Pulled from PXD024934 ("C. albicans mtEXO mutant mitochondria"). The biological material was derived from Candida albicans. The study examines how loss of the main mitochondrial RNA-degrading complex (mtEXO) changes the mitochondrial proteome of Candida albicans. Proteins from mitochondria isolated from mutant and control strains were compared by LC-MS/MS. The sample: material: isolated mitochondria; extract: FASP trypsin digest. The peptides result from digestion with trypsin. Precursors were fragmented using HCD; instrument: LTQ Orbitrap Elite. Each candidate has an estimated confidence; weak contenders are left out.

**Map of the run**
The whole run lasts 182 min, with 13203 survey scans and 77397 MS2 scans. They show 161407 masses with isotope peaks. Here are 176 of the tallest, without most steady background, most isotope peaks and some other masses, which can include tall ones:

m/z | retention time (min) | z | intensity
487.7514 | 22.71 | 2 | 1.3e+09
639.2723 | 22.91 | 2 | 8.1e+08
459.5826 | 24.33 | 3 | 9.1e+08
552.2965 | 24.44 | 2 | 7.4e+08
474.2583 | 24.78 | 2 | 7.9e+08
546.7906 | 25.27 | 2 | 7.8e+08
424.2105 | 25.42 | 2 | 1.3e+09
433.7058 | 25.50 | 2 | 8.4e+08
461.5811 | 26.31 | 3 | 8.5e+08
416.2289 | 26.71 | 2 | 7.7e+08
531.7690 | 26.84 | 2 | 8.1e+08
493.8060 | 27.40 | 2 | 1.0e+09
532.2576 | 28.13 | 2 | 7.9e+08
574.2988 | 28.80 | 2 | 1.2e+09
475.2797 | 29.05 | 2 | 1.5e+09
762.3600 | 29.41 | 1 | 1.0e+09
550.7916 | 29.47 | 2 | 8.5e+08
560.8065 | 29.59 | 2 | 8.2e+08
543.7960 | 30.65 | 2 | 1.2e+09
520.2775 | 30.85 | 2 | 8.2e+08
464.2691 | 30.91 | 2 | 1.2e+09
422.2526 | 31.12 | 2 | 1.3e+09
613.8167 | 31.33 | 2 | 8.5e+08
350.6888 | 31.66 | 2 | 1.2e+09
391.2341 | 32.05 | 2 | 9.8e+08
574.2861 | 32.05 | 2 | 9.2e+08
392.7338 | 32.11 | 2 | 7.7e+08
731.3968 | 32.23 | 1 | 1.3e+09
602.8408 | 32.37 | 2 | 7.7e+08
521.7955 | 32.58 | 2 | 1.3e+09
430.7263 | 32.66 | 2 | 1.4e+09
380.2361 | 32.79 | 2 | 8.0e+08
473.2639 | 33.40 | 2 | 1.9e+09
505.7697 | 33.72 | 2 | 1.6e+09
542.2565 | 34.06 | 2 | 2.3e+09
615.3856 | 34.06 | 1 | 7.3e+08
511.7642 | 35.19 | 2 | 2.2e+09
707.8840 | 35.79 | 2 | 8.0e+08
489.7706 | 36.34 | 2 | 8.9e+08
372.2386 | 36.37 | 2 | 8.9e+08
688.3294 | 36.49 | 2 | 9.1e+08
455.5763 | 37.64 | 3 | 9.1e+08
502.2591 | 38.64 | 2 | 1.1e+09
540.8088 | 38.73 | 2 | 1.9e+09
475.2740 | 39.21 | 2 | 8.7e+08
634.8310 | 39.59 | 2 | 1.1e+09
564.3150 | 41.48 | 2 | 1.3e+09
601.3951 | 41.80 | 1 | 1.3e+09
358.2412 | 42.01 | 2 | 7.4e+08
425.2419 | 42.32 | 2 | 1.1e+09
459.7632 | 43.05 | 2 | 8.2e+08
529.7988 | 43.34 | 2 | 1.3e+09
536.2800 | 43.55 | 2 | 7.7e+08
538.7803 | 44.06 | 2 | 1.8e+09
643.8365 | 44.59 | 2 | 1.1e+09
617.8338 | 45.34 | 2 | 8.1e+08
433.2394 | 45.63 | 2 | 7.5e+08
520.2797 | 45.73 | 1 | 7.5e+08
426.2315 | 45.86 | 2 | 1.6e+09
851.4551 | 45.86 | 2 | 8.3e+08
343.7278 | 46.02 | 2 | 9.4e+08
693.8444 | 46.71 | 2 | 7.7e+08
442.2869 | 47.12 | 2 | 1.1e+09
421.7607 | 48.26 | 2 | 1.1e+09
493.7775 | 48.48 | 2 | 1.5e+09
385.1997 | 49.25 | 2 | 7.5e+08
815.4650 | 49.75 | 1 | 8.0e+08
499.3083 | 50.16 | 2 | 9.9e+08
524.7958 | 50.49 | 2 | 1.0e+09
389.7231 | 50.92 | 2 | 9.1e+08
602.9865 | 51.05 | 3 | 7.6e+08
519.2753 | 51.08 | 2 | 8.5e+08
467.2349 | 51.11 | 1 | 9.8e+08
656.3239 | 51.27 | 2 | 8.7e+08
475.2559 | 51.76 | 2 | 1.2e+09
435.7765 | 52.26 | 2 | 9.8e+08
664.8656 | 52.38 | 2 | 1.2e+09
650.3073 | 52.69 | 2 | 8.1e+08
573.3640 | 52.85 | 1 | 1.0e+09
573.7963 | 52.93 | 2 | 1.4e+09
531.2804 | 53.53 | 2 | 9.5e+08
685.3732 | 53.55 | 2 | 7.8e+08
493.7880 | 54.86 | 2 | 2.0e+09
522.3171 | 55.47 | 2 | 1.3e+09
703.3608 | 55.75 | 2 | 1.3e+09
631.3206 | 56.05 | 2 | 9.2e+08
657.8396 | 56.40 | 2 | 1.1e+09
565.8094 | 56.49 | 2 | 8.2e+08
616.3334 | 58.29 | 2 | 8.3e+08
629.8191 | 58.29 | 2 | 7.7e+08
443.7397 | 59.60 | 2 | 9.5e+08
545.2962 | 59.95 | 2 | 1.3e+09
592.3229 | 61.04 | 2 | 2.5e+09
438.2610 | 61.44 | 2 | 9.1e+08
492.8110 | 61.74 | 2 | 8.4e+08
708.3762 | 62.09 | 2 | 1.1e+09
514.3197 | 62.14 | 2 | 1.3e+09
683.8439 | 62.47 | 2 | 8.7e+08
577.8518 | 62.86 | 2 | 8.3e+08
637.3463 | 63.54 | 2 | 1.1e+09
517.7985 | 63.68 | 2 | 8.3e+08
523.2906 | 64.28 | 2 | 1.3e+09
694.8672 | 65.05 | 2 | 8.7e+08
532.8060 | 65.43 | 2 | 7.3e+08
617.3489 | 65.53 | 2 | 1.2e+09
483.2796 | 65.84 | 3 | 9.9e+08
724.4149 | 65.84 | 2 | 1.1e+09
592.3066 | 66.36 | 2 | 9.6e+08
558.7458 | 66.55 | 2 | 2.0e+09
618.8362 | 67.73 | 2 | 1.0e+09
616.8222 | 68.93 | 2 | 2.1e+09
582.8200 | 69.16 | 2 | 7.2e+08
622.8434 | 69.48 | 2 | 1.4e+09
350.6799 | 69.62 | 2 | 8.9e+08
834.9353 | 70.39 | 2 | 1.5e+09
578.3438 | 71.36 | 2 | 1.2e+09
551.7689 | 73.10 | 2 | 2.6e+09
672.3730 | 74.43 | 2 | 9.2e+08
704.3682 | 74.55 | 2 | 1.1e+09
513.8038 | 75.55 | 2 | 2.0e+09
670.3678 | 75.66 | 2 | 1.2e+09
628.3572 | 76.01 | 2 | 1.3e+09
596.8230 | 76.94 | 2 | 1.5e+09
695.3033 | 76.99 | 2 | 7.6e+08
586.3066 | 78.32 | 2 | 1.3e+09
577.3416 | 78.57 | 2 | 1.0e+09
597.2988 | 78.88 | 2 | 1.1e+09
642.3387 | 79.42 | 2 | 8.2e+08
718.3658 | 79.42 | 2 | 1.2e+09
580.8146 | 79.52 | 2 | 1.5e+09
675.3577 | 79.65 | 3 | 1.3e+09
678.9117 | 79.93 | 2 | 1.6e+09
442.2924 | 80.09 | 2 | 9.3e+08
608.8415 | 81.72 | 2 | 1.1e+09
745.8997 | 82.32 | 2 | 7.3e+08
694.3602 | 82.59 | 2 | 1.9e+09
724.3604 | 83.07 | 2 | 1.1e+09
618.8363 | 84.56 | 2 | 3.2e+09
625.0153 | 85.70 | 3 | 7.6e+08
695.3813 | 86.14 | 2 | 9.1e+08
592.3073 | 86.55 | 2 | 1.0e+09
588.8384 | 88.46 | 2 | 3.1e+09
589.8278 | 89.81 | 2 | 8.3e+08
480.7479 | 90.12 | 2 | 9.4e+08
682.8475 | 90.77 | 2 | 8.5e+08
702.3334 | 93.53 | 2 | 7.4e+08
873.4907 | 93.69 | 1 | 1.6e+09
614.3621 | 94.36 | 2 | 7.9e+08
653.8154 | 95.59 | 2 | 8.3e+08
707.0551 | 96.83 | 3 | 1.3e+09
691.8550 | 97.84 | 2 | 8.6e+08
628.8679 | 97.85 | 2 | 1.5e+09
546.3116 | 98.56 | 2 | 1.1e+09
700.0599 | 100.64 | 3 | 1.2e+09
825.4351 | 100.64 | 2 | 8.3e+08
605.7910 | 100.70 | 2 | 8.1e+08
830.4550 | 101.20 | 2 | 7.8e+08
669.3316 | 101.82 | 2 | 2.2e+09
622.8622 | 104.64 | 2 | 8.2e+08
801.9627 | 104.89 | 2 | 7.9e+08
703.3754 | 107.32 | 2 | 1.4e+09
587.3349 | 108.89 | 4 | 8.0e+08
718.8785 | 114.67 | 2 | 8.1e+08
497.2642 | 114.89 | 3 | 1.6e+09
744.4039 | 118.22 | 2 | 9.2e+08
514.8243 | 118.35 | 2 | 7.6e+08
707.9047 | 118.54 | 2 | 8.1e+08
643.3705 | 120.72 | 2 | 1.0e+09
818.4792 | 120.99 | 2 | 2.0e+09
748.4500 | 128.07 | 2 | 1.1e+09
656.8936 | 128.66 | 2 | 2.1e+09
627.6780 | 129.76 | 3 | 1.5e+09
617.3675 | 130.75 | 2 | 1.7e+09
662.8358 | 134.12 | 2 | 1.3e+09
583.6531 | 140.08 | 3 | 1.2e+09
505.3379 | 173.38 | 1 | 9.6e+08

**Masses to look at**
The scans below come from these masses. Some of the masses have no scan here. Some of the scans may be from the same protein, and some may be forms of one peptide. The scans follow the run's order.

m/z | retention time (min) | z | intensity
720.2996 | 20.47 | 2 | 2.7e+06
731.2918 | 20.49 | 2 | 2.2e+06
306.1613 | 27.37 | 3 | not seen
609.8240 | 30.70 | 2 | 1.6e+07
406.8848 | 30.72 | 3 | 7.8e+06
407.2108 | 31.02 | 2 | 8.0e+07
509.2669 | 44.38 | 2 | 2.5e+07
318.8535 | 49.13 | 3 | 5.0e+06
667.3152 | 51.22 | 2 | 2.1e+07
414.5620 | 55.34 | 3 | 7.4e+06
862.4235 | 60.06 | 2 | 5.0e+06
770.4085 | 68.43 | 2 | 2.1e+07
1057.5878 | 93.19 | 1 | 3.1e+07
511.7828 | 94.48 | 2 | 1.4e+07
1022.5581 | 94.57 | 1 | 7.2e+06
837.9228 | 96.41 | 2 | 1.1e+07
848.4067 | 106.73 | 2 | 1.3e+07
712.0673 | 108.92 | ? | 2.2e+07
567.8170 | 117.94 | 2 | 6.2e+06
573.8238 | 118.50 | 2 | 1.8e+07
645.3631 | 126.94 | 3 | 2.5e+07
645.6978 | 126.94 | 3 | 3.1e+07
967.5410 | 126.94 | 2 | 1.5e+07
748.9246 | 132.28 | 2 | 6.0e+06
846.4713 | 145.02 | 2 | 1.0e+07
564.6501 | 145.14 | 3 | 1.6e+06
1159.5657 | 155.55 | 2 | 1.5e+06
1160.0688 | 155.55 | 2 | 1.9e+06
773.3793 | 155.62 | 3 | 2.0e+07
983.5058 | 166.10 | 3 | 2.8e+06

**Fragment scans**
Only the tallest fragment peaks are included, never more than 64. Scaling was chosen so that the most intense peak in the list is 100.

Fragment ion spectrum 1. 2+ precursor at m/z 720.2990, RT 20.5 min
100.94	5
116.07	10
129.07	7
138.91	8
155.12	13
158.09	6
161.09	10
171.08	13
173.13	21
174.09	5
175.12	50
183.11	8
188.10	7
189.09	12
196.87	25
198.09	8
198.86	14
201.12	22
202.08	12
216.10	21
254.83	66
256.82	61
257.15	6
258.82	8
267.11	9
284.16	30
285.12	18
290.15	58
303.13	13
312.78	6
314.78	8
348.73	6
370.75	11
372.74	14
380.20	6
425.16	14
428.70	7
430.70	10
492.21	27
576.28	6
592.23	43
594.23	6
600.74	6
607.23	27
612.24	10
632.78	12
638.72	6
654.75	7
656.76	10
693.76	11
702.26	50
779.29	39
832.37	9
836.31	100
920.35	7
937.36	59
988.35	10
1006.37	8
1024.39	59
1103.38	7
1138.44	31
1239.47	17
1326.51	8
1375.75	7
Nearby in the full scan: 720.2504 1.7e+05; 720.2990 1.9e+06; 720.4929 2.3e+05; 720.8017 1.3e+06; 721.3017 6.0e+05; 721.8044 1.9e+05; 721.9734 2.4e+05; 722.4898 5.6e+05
Candidate: LSTNSTGGDDSDDR 99%
Source protein: Pex17p (PEX17, A0A1D8PI79)
Assigned peaks: 158.09 is y1-NH3 | 161.09 is internal-ST-CO | 171.08 is internal-ST-H2O | 173.13 is a2 | 174.09 is internal-NS-CO | 175.12 is y1 | 183.11 is b2-H2O | 188.10 is internal-TN-CO | 189.09 is internal-ST | 198.09 is internal-TN-H2O | 201.12 is b2 | 202.08 is internal-NS | 216.10 is internal-TN | 284.16 is b3-H2O | 285.12 is internal-STN-H2O | 290.15 is y2 | 303.13 is internal-STN | 492.21 is y4 | 607.23 is y5 | 654.75 is y13-H2O++ | 779.29 is y7 | 836.31 is y8 | 937.36 is y9 | 1006.37 is y10-H2O | 1024.39 is y10 | 1138.44 is y11 | 1239.47 is y12 | 1326.51 is y13

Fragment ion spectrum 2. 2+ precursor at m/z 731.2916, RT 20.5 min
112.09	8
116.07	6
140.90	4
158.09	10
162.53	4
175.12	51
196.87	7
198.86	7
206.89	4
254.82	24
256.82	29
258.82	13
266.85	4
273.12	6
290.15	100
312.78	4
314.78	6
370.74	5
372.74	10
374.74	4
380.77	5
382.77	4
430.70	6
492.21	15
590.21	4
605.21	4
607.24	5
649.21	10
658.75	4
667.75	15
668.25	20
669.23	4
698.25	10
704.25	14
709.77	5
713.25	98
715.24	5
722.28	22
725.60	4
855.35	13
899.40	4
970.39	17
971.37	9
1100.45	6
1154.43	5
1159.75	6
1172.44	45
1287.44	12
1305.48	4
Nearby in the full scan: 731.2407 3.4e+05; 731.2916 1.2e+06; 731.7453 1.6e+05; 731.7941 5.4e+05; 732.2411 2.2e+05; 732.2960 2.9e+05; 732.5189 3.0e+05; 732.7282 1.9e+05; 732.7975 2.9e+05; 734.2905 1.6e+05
Candidate: unassigned

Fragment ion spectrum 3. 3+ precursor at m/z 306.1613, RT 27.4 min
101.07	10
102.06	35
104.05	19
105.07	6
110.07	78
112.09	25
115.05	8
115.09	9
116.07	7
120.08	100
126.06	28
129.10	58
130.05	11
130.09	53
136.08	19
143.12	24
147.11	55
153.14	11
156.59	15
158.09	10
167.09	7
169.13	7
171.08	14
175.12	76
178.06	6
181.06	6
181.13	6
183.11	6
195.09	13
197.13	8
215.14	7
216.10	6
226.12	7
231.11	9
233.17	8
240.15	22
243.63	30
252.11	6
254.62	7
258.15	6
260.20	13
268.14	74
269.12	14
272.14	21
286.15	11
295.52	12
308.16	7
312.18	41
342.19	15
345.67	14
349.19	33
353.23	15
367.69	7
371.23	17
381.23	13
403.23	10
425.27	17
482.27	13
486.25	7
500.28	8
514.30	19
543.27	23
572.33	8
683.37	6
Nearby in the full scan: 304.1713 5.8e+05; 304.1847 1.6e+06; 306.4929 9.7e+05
Candidate: ESQFLHR 98%
Source protein: ER membrane protein complex subunit 3 (CAALFM_C702470CA, A0A1D8PR41)
Assigned peaks: 101.07 is Imm-Q | 102.06 is a1 | 110.07 is Imm-H | 112.09 is Imm-R-NH3 | 120.08 is Imm-F | 156.59 is y2++ | 158.09 is y1-NH3 | 175.12 is y1 | 312.18 is y2 | 342.19 is y5-NH3++ | 425.27 is y3 | 572.33 is y4 | 683.37 is y5-NH3

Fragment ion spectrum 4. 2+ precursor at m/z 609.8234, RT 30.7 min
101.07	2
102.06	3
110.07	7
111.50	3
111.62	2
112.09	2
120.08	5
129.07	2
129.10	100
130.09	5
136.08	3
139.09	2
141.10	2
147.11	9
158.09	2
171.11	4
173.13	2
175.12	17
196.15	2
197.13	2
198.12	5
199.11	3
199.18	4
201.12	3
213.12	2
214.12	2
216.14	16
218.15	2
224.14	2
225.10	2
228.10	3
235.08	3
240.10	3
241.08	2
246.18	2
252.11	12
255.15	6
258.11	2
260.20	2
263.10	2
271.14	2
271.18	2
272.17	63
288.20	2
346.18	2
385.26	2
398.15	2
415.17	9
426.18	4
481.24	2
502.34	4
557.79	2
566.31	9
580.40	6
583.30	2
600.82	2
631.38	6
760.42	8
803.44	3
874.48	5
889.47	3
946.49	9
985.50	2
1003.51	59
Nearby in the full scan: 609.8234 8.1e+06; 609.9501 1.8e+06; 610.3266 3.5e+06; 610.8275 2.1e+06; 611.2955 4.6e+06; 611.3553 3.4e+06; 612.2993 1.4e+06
Candidate: SKGGEEETILR 99%
Source protein: ATP-dependent permease (ADP1, A0A1D8PT53)
Assigned peaks: 102.06 is Imm-E | 112.09 is Imm-R-NH3 | 158.09 is y1-NH3 | 175.12 is y1 | 198.12 is b2-H2O | 199.11 is b2-NH3 | 216.14 is b2 | 255.15 is b3-H2O | 271.18 is y2-NH3 | 288.20 is y2 | 502.34 is y4 | 557.79 is y10-NH3++ | 566.31 is y10++ | 600.82 is p-H2O++ | 631.38 is y5 | 760.42 is y6 | 889.47 is y7 | 946.49 is y8 | 985.50 is y9-H2O | 1003.51 is y9

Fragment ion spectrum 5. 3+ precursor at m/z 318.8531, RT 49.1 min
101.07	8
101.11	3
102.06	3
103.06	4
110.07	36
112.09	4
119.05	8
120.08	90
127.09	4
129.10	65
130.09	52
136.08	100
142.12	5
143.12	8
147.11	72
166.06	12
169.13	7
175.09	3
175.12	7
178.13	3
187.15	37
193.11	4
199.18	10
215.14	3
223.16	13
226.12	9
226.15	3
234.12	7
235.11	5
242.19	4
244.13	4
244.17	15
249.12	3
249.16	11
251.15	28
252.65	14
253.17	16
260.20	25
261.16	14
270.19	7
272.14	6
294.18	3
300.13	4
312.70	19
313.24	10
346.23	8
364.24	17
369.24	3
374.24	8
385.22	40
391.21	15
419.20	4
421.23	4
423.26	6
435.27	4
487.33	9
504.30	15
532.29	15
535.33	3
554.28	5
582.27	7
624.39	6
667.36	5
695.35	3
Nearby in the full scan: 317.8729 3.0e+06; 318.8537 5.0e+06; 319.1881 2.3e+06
Candidate: LRDFYLK 99%
Source protein: Pex17p (PEX17, A0A1D8PI79)
Assigned peaks: 101.11 is Imm-K | 112.09 is Imm-R-NH3 | 120.08 is Imm-F | 127.09 is b2-NH3++ | 129.10 is y1-H2O | 130.09 is y1-NH3 | 136.08 is Imm-Y | 147.11 is y1 | 193.11 is b3++ | 242.19 is y2-H2O | 253.17 is b2-NH3 | 260.20 is y2 | 270.19 is b2 | 272.14 is internal-RD | 385.22 is b3 | 419.20 is internal-RDF | 421.23 is y6++ | 423.26 is y3 | 504.30 is a4 | 532.29 is b4 | 582.27 is internal-RDFY | 667.36 is a5 | 695.35 is b5

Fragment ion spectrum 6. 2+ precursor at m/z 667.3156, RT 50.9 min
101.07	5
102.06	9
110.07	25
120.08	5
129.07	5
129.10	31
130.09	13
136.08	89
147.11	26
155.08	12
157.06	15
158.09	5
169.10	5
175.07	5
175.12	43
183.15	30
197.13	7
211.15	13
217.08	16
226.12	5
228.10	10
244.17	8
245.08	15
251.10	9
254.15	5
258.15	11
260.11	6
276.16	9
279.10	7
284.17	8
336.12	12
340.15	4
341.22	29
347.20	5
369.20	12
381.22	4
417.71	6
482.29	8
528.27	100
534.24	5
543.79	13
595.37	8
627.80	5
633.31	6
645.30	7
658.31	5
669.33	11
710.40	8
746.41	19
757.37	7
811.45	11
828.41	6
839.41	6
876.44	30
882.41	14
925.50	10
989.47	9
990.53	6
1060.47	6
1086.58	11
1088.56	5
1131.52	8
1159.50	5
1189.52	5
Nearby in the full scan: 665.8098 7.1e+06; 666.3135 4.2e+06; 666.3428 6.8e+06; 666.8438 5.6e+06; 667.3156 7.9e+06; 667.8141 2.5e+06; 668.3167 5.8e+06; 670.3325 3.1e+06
Candidate: DEYNTDIIGHR at M+1 99%
Source protein: ATP-dependent permease (ADP1, A0A1D8PT53)
Assigned peaks: 102.06 is Imm-E | 110.07 is Imm-H | 136.08 is Imm-Y | 158.09 is y1-NH3 | 175.12 is y1 | 217.08 is a2 | 245.08 is b2 | 347.20 is y6-NH3++ | 369.20 is y3 | 482.29 is y4 | 595.37 is y5 | 658.31 is p-NH3++ | 710.40 is y6 | 811.45 is y7 | 925.50 is y8 | 1088.56 is y9

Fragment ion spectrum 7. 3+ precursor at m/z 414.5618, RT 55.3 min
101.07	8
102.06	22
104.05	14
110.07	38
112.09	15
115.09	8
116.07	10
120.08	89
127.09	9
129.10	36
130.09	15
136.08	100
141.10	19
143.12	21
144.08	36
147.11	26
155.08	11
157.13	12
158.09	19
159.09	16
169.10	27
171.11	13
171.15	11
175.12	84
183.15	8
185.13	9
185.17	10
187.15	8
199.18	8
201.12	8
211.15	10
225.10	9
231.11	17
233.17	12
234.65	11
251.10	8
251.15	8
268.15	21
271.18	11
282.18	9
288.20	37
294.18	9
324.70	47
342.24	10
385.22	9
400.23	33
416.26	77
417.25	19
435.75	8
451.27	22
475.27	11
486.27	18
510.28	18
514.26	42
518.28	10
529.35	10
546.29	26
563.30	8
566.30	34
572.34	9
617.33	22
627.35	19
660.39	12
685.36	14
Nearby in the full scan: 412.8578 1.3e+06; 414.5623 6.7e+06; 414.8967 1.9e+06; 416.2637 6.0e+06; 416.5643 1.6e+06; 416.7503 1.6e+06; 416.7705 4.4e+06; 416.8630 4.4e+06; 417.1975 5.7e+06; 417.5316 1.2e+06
Candidate: RKDYLDYIR 99%
Source protein: Pex17p (PEX17, A0A1D8PI79)
Assigned peaks: 112.09 is Imm-R-NH3 | 136.08 is Imm-Y | 158.09 is y1-NH3 | 175.12 is y1 | 271.18 is y2-NH3 | 288.20 is y2 | 400.23 is b3 | 451.27 is y3 | 563.30 is b4 | 566.30 is y4
Likely co-fragmented peptide: IRDELAEELR/3 at m/z 415.23, with 385.22 is b3 | 417.25 is y3 | 514.26 is b4 | 546.29 is y4 | 617.33 is y5 | 627.35 is b5

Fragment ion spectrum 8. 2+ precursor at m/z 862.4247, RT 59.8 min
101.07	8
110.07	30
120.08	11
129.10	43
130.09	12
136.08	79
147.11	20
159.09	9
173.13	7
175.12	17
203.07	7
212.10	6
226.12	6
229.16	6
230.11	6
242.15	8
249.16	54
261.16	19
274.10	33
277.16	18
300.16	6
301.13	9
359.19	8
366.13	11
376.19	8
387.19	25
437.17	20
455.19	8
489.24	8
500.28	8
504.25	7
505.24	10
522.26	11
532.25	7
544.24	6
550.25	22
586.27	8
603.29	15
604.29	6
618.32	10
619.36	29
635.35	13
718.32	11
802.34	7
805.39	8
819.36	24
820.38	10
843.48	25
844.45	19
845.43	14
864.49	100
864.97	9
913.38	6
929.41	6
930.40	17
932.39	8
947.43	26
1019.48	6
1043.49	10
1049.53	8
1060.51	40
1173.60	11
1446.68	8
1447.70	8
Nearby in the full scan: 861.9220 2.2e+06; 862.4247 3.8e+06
Candidate: LYSDAIIQTDNNNNK at M+1 99%
Source protein: Pex17p (PEX17, A0A1D8PI79)
Assigned peaks: 101.07 is Imm-Q | 129.10 is y1-H2O | 130.09 is y1-NH3 | 136.08 is Imm-Y | 147.11 is y1 | 203.07 is internal-SD | 212.10 is internal-QT-H2O | 230.11 is internal-QT | 242.15 is internal-IQ | 249.16 is a2 | 261.16 is y2 | 274.10 is internal-SDA | 277.16 is b2 | 300.16 is internal-DAI | 366.13 is internal-YSD | 387.19 is internal-SDAI | 437.17 is internal-YSDA | 489.24 is y4 | 522.26 is a5 | 532.25 is b5-H2O | 550.25 is b5 | 586.27 is y5-NH3 | 603.29 is y5 | 718.32 is y6 | 802.34 is y7-NH3 | 805.39 is y14++ | 819.36 is y7 | 929.41 is y8-H2O | 930.40 is y8-NH3 | 947.43 is y8 | 1043.49 is y9-NH3 | 1060.51 is y9 | 1173.60 is y10 | 1446.68 is y13

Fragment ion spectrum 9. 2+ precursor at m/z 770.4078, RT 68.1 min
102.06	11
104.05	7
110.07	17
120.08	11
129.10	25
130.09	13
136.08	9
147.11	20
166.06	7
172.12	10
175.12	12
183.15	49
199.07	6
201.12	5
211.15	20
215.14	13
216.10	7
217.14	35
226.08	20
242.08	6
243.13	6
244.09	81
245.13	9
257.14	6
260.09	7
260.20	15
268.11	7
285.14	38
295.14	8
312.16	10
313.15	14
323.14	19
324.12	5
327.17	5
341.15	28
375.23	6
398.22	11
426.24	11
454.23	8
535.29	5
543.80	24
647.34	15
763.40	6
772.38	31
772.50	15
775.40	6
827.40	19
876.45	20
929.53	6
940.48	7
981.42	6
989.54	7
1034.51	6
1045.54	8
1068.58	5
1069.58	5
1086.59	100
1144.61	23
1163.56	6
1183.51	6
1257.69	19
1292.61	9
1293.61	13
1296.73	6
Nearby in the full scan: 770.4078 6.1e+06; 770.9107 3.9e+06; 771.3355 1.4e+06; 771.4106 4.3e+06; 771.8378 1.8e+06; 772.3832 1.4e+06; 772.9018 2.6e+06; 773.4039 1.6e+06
Candidate: ENPLPLTQGSQDIK 99%
Source protein: ATP-dependent permease (ADP1, A0A1D8PT53)
Assigned peaks: 102.06 is a1 | 129.10 is y1-H2O | 130.09 is y1-NH3 | 147.11 is y1 | 183.15 is internal-PL-CO | 211.15 is internal-PL | 215.14 is internal-LT | 216.10 is a2 | 226.08 is b2-H2O | 244.09 is b2 | 260.20 is y2 | 313.15 is a3 | 323.14 is b3-H2O | 341.15 is b3 | 426.24 is a4 | 454.23 is b4 | 543.80 is y10++ | 647.34 is y6 | 775.40 is y7 | 876.45 is y8 | 989.54 is y9 | 1068.58 is y10-H2O | 1069.58 is y10-H2O isotope | 1086.59 is y10 | 1296.73 is y12
Likely co-fragmented peptide: MIEEDENTSLLSR/2 at m/z 768.87, with 175.12 is y1 | 245.13 is b2 | 375.23 is y3 | 1034.51 is y9 | 1163.56 is y10 | 1292.61 is y11

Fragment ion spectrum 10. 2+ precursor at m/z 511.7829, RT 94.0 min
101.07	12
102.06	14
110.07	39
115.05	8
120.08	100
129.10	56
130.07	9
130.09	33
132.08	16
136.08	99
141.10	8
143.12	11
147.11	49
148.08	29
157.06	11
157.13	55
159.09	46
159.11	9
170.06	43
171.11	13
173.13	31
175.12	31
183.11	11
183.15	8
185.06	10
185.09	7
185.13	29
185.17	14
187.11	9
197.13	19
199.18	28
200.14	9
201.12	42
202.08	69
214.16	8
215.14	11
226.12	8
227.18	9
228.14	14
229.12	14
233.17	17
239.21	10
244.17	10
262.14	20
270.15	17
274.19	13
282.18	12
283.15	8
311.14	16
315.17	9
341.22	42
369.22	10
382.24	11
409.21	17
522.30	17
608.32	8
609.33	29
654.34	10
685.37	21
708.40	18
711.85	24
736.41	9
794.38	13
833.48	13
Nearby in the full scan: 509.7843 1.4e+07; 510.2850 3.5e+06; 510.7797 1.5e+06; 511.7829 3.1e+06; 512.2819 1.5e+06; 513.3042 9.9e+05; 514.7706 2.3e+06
Candidate: SNIVSLFDK 99%
Source protein: ATP-dependent permease (ADP1, A0A1D8PT53)
Assigned peaks: 120.08 is Imm-F | 129.10 is y1-H2O | 130.09 is y1-NH3 | 147.11 is y1 | 185.06 is b2-NH3 | 202.08 is b2 | 262.14 is y2 | 315.17 is b3 | 409.21 is y3 | 609.33 is y5 | 708.40 is y6

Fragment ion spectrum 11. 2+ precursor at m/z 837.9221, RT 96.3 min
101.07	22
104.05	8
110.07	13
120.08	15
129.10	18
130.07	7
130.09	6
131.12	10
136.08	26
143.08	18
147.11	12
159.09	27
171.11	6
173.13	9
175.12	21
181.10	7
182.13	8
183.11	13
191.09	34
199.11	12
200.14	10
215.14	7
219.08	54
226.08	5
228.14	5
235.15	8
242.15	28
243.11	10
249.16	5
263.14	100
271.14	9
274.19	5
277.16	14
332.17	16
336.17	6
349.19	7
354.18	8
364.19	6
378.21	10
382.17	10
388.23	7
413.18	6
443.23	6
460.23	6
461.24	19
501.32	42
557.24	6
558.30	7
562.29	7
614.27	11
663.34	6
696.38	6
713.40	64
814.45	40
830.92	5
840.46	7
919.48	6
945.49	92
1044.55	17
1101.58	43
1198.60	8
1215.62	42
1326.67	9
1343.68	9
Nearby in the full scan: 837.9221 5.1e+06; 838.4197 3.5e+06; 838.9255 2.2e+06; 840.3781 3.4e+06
Candidate: SMLQNGVMTPDLNVR 99%
Source protein: ER membrane protein complex subunit 3 (CAALFM_C702470CA, A0A1D8PR41)
Assigned peaks: 101.07 is Imm-Q | 104.05 is Imm-M | 171.11 is internal-TP-CO | 175.12 is y1 | 181.10 is internal-TP-H2O | 191.09 is a2 | 199.11 is internal-TP | 200.14 is internal-LN-CO | 219.08 is b2 | 228.14 is internal-LN | 242.15 is internal-LQ | 243.11 is internal-QN | 271.14 is internal-NGV | 274.19 is y2 | 332.17 is b3 | 388.23 is y3 | 460.23 is b4 | 501.32 is y4 | 557.24 is b5-NH3 | 614.27 is b6-NH3 | 663.34 is y12-H2O++ | 696.38 is y6-NH3 | 713.40 is y6 | 814.45 is y7 | 945.49 is y8 | 1044.55 is y9 | 1101.58 is y10 | 1198.60 is y11-NH3 | 1215.62 is y11 | 1326.67 is y12-NH3 | 1343.68 is y12

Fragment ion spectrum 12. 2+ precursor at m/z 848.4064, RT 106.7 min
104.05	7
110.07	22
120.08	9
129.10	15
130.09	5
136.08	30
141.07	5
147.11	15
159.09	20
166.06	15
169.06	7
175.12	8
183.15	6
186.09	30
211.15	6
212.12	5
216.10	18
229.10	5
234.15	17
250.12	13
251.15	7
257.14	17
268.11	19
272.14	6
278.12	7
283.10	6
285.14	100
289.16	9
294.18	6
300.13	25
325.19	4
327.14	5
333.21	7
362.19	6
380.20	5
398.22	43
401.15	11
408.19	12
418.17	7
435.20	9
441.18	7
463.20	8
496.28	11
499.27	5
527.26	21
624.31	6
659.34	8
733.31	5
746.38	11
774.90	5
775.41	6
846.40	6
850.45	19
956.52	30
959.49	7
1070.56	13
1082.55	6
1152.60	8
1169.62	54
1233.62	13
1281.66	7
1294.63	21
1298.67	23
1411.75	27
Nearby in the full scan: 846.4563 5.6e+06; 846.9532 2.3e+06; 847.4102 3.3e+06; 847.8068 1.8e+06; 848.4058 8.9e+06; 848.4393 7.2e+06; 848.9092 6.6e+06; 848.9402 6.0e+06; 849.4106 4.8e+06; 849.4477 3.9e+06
Candidate: ANNYYNPLSYYVSK 99%
Source protein: ATP-dependent permease (ADP1, A0A1D8PT53)
Assigned peaks: 129.10 is y1-H2O | 130.09 is y1-NH3 | 136.08 is Imm-Y | 147.11 is y1 | 169.06 is b2-NH3 | 186.09 is b2 | 234.15 is y2 | 272.14 is a3 | 283.10 is b3-NH3 | 300.13 is b3 | 325.19 is internal-NPL | 333.21 is y3 | 435.20 is a4 | 441.18 is internal-NYY | 463.20 is b4 | 496.28 is y4 | 624.31 is internal-PLSYY | 659.34 is y5 | 746.38 is y6 | 956.52 is y8 | 1070.56 is y9 | 1233.62 is y10

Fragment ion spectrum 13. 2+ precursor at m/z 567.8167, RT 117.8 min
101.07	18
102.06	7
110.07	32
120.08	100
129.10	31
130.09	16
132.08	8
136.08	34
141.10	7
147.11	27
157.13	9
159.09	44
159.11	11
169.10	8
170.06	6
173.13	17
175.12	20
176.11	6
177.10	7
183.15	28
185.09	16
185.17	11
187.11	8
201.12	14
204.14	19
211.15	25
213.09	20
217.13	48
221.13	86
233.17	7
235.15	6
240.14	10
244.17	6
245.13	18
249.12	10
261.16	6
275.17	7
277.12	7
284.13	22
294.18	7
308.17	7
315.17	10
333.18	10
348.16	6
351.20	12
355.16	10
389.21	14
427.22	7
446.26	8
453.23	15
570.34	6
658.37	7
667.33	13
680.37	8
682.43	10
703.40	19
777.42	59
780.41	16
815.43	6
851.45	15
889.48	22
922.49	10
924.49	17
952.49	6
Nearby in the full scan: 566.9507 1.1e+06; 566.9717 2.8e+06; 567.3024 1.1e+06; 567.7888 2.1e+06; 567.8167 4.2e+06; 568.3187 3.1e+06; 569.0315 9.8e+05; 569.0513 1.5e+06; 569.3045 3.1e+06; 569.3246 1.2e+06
Candidate: LPFPLTDGFK 99%
Source protein: ER membrane protein complex subunit 3 (CAALFM_C702470CA, A0A1D8PR41)
Assigned peaks: 120.08 is Imm-F | 129.10 is y1-H2O | 130.09 is y1-NH3 | 147.11 is y1 | 183.15 is a2 | 211.15 is b2 | 294.18 is y2 | 351.20 is y3 | 389.21 is y7++ | 427.22 is internal-PLTD | 680.37 is y6 | 777.42 is y7 | 924.49 is y8

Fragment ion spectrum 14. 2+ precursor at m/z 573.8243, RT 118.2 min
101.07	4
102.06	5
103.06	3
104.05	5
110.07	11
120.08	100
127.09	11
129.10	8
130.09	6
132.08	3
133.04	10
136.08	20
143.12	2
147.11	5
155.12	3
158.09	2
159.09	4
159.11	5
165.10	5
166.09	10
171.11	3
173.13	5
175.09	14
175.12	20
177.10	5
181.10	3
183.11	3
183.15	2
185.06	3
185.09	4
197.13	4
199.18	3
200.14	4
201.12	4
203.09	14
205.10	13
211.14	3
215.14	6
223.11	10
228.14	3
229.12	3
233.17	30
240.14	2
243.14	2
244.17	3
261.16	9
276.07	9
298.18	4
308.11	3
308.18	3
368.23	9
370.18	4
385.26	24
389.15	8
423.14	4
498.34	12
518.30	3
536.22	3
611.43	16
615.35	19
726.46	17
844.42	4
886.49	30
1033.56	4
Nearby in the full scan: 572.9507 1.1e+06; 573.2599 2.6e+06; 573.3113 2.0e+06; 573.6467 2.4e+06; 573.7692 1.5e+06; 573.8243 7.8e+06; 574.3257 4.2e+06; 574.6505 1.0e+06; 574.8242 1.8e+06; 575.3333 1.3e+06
Candidate: LFC[Carbamidomethyl]DIIPLR 99%
Source protein: ATP-dependent permease (ADP1, A0A1D8PT53)
Assigned peaks: 120.08 is Imm-F | 133.04 is Imm-C(cam) | 158.09 is y1-NH3 | 175.12 is y1 | 183.15 is internal-IP-CO | 201.12 is internal-DI-CO | 211.14 is internal-IP | 229.12 is internal-DI | 233.17 is a2 | 261.16 is b2 | 276.07 is internal-C[Carbamidomethyl]D | 308.11 is internal-FC[Carbamidomethyl] | 368.23 is y3-NH3 | 385.26 is y3 | 389.15 is internal-C[Carbamidomethyl]DI | 423.14 is internal-FC[Carbamidomethyl]D | 498.34 is y4 | 536.22 is b4 | 611.43 is y5 | 726.46 is y6 | 886.49 is y7 | 1033.56 is y8

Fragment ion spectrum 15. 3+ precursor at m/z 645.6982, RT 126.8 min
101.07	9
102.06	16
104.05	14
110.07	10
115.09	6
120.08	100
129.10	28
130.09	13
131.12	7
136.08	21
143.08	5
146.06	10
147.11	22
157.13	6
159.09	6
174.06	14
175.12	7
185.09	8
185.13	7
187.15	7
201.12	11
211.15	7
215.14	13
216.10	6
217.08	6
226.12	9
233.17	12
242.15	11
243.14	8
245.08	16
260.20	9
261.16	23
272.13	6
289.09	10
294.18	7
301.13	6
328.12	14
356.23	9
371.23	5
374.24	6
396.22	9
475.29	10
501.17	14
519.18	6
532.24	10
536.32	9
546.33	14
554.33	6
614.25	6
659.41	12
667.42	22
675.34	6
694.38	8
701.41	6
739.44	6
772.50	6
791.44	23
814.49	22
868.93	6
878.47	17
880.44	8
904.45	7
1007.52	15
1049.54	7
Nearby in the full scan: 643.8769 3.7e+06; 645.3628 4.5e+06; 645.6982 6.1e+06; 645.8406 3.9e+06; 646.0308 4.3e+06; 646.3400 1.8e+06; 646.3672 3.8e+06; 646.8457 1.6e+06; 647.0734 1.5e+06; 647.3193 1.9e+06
Candidate: NKLPTLFIESPSAFEIK at M+1 99%
Source protein: ATP-dependent permease (ADP1, A0A1D8PT53)
Assigned peaks: 102.06 is Imm-E | 120.08 is Imm-F | 129.10 is y1-H2O | 130.09 is y1-NH3 | 147.11 is y1 | 226.12 is b2-NH3 | 260.20 is y2 | 272.13 is internal-SPS | 356.23 is b3 | 371.23 is y3-H2O | 374.24 is internal-LFI | 396.22 is y7++ | 475.29 is internal-TLFI | 532.24 is internal-PSAFE | 536.32 is y4 | 554.33 is b5 | 667.42 is b6 | 694.38 is y6 | 791.44 is y7 | 814.49 is b7 | 878.47 is y8 | 1007.52 is y9

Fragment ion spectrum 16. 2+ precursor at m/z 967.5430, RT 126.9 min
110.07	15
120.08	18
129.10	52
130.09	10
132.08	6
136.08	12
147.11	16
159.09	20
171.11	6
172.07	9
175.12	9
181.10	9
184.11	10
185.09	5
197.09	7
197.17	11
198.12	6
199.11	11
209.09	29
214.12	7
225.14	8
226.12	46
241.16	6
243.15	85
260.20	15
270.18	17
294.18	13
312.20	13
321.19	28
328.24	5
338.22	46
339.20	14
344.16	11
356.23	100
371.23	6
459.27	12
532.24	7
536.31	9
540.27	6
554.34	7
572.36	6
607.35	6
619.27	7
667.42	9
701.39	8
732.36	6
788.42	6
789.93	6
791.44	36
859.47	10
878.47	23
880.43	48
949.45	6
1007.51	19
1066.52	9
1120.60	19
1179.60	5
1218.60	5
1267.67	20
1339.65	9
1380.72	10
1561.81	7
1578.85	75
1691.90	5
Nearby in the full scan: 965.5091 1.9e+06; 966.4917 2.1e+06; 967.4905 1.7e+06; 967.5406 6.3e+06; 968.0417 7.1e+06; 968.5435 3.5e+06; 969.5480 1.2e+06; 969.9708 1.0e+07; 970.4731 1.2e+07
Candidate: NKLPTLFIESPSAFEIK 99%
Source protein: ATP-dependent permease (ADP1, A0A1D8PT53)
Assigned peaks: 120.08 is Imm-F | 129.10 is y1-H2O | 130.09 is y1-NH3 | 147.11 is y1 | 171.11 is internal-PT-CO | 181.10 is internal-PT-H2O | 185.09 is internal-SP | 199.11 is internal-PT | 225.14 is b2-H2O | 226.12 is b2-NH3 | 243.15 is b2 | 260.20 is y2 | 294.18 is internal-LPT-H2O | 312.20 is internal-LPT | 328.24 is a3 | 338.22 is b3-H2O | 356.23 is b3 | 371.23 is y3-H2O | 459.27 is internal-PTLF | 532.24 is internal-PSAFE | 536.31 is y4 | 607.35 is y5 | 667.42 is b6 | 701.39 is internal-PTLFIE | 789.93 is y14++ | 791.44 is y7 | 878.47 is y8 | 1007.51 is y9 | 1120.60 is y10 | 1267.67 is y11 | 1578.85 is y14

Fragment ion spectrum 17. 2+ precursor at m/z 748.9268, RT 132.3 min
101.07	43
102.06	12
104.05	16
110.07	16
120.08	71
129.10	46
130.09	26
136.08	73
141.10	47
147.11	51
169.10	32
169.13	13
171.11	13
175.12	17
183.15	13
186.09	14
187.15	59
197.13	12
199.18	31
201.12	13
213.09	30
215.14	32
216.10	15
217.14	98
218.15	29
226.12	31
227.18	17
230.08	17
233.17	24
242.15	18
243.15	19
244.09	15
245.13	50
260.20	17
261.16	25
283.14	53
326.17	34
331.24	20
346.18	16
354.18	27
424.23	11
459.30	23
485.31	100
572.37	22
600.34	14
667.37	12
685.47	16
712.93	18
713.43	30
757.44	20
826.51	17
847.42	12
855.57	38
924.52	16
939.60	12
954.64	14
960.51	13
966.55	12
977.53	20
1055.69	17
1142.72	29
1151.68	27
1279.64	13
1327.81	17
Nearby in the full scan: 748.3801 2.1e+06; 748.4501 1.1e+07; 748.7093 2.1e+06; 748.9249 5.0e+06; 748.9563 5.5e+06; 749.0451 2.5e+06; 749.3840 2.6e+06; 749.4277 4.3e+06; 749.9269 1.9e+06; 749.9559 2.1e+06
Candidate: MITPDLLLDPQLK 99%
Source protein: ER membrane protein complex subunit 3 (CAALFM_C702470CA, A0A1D8PR41)
Assigned peaks: 101.07 is Imm-Q | 104.05 is Imm-M | 129.10 is y1-H2O | 130.09 is y1-NH3 | 147.11 is y1 | 217.14 is a2 | 245.13 is b2 | 260.20 is y2 | 326.17 is internal-PDL | 346.18 is b3 | 485.31 is y4 | 600.34 is y5 | 667.37 is internal-PDLLLD | 713.43 is y6 | 826.51 is y7 | 939.60 is y8 | 1151.68 is y10
Likely co-fragmented peptide: APGQSTVGLLIQLAK/2 at m/z 748.45, with 169.10 is b2 | 218.15 is y2 | 226.12 is b3 | 331.24 is y3 | 354.18 is b4 | 459.30 is y4 | 685.47 is y6 | 855.57 is y8 | 924.52 is b10 | 954.64 is y9 | 1055.69 is y10 | 1142.72 is y11 | 1327.81 is y13

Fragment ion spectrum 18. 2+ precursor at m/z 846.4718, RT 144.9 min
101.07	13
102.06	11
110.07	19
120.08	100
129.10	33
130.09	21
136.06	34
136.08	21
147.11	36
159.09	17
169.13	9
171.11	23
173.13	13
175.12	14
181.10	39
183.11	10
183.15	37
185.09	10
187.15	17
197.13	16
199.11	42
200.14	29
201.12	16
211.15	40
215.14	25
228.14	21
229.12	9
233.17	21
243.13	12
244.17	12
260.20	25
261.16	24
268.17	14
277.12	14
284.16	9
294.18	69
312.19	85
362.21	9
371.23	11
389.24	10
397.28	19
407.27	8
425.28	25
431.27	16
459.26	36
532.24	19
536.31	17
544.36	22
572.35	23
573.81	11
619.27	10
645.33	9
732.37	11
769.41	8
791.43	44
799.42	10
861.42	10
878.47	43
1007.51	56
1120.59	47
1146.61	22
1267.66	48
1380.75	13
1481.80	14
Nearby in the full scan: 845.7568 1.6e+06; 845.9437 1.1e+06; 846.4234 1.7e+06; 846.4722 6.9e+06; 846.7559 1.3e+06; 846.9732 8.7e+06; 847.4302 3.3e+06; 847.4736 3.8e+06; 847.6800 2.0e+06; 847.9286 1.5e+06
Against scan 16, the neutral mass is about 242.14 Da lighter. Recurring here: that scan's y1, y2, y4, y7, y8, y9, y10 and y11. Shifted by that mass: scan 16's b6 to 425.28 (b4 here).
Candidate: LPTLFIESPSAFEIK 99%
Source protein: ATP-dependent permease (ADP1, A0A1D8PT53)
Assigned peaks: 102.06 is Imm-E | 120.08 is Imm-F | 129.10 is y1-H2O | 130.09 is y1-NH3 | 147.11 is y1 | 171.11 is internal-PT-CO | 181.10 is internal-PT-H2O | 183.15 is a2 | 185.09 is internal-SP | 187.15 is internal-TL-CO | 197.13 is internal-TL-H2O | 199.11 is internal-PT | 211.15 is b2 | 215.14 is internal-TL | 233.17 is internal-LF-CO | 243.13 is internal-IE | 260.20 is y2 | 261.16 is internal-LF | 277.12 is internal-FE | 294.18 is b3-H2O | 312.19 is b3 | 362.21 is internal-TLF | 371.23 is y3-H2O | 389.24 is y3 | 397.28 is a4 | 407.27 is b4-H2O | 425.28 is b4 | 459.26 is internal-PTLF | 532.24 is internal-PSAFE | 536.31 is y4 | 544.36 is a5 | 572.35 is b5 | 645.33 is internal-PSAFEI | 791.43 is y7 | 878.47 is y8 | 1007.51 is y9 | 1120.59 is y10 | 1267.66 is y11 | 1380.75 is y12 | 1481.80 is y13

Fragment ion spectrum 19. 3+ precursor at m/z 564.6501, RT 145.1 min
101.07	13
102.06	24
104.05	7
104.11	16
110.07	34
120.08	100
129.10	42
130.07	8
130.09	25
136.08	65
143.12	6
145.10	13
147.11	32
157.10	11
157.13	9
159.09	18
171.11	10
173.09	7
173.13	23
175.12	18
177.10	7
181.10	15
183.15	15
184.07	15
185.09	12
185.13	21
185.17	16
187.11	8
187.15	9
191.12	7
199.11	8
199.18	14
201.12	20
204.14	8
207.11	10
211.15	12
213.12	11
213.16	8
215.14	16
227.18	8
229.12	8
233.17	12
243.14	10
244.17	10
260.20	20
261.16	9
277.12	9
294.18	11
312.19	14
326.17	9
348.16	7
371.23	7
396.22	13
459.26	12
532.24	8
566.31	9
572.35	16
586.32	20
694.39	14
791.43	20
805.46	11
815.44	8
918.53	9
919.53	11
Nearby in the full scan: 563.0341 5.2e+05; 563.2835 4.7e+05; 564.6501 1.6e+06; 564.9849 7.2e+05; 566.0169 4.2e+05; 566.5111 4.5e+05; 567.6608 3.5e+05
The same neutral mass as scan 18, in a different charge state and at about the same time. Recurring here: that scan's b2, b3, b5, y1, y2 and y7.
Candidate: LPTLFIESPSAFEIK 99%
Source protein: ATP-dependent permease (ADP1, A0A1D8PT53)
Assigned peaks: 102.06 is Imm-E | 120.08 is Imm-F | 129.10 is y1-H2O | 130.09 is y1-NH3 | 147.11 is y1 | 183.15 is a2 | 211.15 is b2 | 260.20 is y2 | 294.18 is b3-H2O | 312.19 is b3 | 348.16 is internal-AFE | 371.23 is y3-H2O | 396.22 is y7++ | 459.26 is internal-PTLF | 532.24 is internal-PSAFE | 572.35 is b5 | 694.39 is y6 | 791.43 is y7

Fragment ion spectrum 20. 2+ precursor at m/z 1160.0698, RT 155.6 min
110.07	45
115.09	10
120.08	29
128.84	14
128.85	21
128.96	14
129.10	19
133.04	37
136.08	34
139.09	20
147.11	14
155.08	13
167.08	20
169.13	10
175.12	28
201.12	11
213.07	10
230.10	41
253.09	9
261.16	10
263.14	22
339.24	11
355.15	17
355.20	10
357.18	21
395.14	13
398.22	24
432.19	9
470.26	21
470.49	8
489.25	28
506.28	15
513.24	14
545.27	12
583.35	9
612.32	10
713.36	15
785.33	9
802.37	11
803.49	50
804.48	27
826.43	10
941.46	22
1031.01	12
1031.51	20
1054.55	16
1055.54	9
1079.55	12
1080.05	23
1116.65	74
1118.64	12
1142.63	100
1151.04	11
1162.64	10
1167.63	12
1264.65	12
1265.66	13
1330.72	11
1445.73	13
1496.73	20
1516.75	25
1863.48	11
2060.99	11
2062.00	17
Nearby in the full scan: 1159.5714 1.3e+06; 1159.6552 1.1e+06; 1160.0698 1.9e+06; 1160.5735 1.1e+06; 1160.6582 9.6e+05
Candidate: C[Carbamidomethyl]PPGYNIADYLIDITVDHNK at M+1 99%
Source protein: ATP-dependent permease (ADP1, A0A1D8PT53)
Assigned peaks: 110.07 is Imm-H | 129.10 is y1-H2O | 133.04 is a1 | 136.08 is Imm-Y | 147.11 is y1 | 230.10 is a2 | 261.16 is y2 | 355.15 is b3 | 398.22 is y3 | 432.19 is internal-PGYN | 513.24 is y4 | 545.27 is internal-PGYNI | 612.32 is y5 | 713.36 is y6 | 785.33 is b7-NH3 | 802.37 is b7 | 826.43 is y7 | 941.46 is y8 | 1031.01 is y18++ | 1031.51 is y18++ isotope | 1054.55 is y9 | 1079.55 is y19++ | 1080.05 is y19++ isotope | 1151.04 is p-NH3++ | 1167.63 is y10 | 1330.72 is y11 | 1445.73 is y12 | 1516.75 is y13 | 2060.99 is y18 | 2062.00 is y18 isotope

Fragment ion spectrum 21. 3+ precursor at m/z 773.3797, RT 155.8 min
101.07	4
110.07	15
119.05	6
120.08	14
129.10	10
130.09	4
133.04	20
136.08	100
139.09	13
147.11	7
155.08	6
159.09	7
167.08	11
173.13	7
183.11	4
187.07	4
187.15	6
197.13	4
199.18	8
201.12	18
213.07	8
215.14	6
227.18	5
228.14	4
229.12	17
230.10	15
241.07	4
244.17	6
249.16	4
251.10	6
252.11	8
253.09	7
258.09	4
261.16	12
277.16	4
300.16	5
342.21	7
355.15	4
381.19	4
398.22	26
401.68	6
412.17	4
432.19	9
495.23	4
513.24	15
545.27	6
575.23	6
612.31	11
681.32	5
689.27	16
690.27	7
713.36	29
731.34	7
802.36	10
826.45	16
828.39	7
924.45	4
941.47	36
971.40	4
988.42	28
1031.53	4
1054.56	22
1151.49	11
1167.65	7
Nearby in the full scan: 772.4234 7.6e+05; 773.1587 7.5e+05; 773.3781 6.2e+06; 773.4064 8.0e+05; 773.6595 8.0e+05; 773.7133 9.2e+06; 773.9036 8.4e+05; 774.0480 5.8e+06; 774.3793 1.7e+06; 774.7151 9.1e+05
Candidate: C[Carbamidomethyl]PPGYNIADYLIDITVDHNK 98%
Source protein: ATP-dependent permease (ADP1, A0A1D8PT53)
Assigned peaks: 110.07 is Imm-H | 129.10 is y1-H2O | 130.09 is y1-NH3 | 133.04 is a1 | 136.08 is Imm-Y | 147.11 is y1 | 155.08 is internal-PG | 173.13 is internal-TV-CO | 183.11 is internal-TV-H2O | 187.07 is internal-AD | 187.15 is internal-IT-CO | 197.13 is internal-IT-H2O | 199.18 is internal-LI-CO | 201.12 is internal-TV | 215.14 is internal-IT | 227.18 is internal-LI | 228.14 is internal-NI | 229.12 is internal-ID | 230.10 is a2 | 249.16 is internal-YL-CO | 252.11 is internal-HN | 253.09 is internal-DH | 258.09 is b2 | 261.16 is y2 | 277.16 is internal-YL | 300.16 is internal-IAD | 342.21 is internal-LID | 355.15 is b3 | 381.19 is y3-NH3 | 398.22 is y3 | 412.17 is b4 | 432.19 is internal-PGYN | 513.24 is y4 | 545.27 is internal-PGYNI | 575.23 is b5 | 612.31 is y5 | 689.27 is b6 | 713.36 is y6 | 802.36 is b7 | 826.45 is y7 | 924.45 is y8-NH3 | 941.47 is y8 | 971.40 is b9-NH3 | 988.42 is b9 | 1054.56 is y9 | 1151.49 is b10 | 1167.65 is y10

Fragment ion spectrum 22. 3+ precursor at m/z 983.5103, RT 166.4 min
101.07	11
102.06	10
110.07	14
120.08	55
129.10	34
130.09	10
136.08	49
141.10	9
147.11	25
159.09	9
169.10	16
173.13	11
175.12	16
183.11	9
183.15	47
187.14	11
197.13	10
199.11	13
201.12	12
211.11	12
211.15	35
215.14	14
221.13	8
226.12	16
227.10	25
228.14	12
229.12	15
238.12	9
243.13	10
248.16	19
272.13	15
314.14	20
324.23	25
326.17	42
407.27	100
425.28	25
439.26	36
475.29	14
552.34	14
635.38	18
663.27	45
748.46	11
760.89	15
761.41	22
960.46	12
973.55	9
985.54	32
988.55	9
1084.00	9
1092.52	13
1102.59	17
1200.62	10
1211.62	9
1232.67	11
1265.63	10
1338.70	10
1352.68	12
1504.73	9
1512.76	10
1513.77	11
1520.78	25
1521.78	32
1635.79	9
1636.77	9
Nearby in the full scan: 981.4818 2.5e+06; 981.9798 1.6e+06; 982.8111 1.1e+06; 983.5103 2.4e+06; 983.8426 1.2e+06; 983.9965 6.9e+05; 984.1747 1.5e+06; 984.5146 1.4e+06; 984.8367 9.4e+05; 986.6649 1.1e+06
Candidate: [Acetyl]-SVPILTIPESSFDPASYNNLNTANITK 99%
Source protein: Pex17p (PEX17, A0A1D8PI79)
Assigned peaks: 102.06 is a1 | 120.08 is Imm-F | 129.10 is y1-H2O | 130.09 is y1-NH3 | 136.08 is Imm-Y | 147.11 is y1 | 201.12 is a2 | 211.11 is b2-H2O | 229.12 is b2 | 248.16 is y2 | 314.14 is internal-PES | 324.23 is internal-PIL | 326.17 is b3 | 425.28 is internal-PILT | 439.26 is b4 | 475.29 is y4 | 552.34 is b5 | 635.38 is b6-H2O | 663.27 is internal-PESSFD | 748.46 is b7-H2O | 760.89 is y14++ | 761.41 is y7 | 988.55 is y9 | 1102.59 is y10 | 1265.63 is y11 | 1352.68 is y12 | 1520.78 is y14 | 1521.78 is y14 isotope | 1635.79 is y15

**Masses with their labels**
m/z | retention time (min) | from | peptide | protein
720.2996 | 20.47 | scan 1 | LSTNSTGGDDSDDR | PEX17
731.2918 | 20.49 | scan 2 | unlabelled | -
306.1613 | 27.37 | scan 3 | ESQFLHR | ER membrane protein complex subunit 3 (A0A1D8PR41)
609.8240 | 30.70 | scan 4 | SKGGEEETILR | ADP1
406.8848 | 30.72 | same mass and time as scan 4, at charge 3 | SKGGEEETILR | ADP1
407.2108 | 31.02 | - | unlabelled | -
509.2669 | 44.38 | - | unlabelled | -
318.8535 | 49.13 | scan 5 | LRDFYLK | PEX17
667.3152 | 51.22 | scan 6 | DEYNTDIIGHR at M+1 | ADP1
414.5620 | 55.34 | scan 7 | RKDYLDYIR | PEX17
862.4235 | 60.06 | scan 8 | LYSDAIIQTDNNNNK at M+1 | PEX17
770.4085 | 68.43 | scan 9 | ENPLPLTQGSQDIK | ADP1
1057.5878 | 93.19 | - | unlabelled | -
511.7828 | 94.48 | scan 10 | SNIVSLFDK | ADP1
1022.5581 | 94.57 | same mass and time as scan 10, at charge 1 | SNIVSLFDK | ADP1
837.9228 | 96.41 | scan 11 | SMLQNGVMTPDLNVR | ER membrane protein complex subunit 3 (A0A1D8PR41)
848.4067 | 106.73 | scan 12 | ANNYYNPLSYYVSK | ADP1
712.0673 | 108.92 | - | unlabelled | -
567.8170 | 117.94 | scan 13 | LPFPLTDGFK | ER membrane protein complex subunit 3 (A0A1D8PR41)
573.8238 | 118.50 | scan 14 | LFC[Carbamidomethyl]DIIPLR | ADP1
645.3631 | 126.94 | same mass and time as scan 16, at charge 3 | NKLPTLFIESPSAFEIK | ADP1
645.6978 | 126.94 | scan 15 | NKLPTLFIESPSAFEIK at M+1 | ADP1
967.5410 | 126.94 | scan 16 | NKLPTLFIESPSAFEIK | ADP1
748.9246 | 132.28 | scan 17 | MITPDLLLDPQLK | ER membrane protein complex subunit 3 (A0A1D8PR41)
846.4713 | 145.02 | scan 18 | LPTLFIESPSAFEIK | ADP1
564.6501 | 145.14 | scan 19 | LPTLFIESPSAFEIK | ADP1
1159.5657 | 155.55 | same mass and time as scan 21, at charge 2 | C[Carbamidomethyl]PPGYNIADYLIDITVDHNK | ADP1
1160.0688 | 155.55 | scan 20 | C[Carbamidomethyl]PPGYNIADYLIDITVDHNK at M+1 | ADP1
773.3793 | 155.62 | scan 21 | C[Carbamidomethyl]PPGYNIADYLIDITVDHNK | ADP1
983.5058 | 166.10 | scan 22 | [Acetyl]-SVPILTIPESSFDPASYNNLNTANITK | PEX17

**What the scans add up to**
- Scans 1, 5, 7, 8 and 22: 5 peptides of Pex17p (PEX17, A0A1D8PI79). These scans cover residues 2-28, 70-78, 81-87 and 108-136 of its 241 residues.
- Scans 3, 11, 13 and 17: 4 peptides of ER membrane protein complex subunit 3 (CAALFM_C702470CA, A0A1D8PR41). These scans cover residues 1-13, 52-58 and 149-173 of its 261 residues.
- Scans 4, 6, 9, 10, 12, 14, 15, 16, 18, 19, 20 and 21: 9 peptides of ATP-dependent permease (ADP1, A0A1D8PT53). These scans cover residues 590-598, 627-646, 697-707, 709-719, 722-738, 746-759 and 850-872 of its 1038 residues.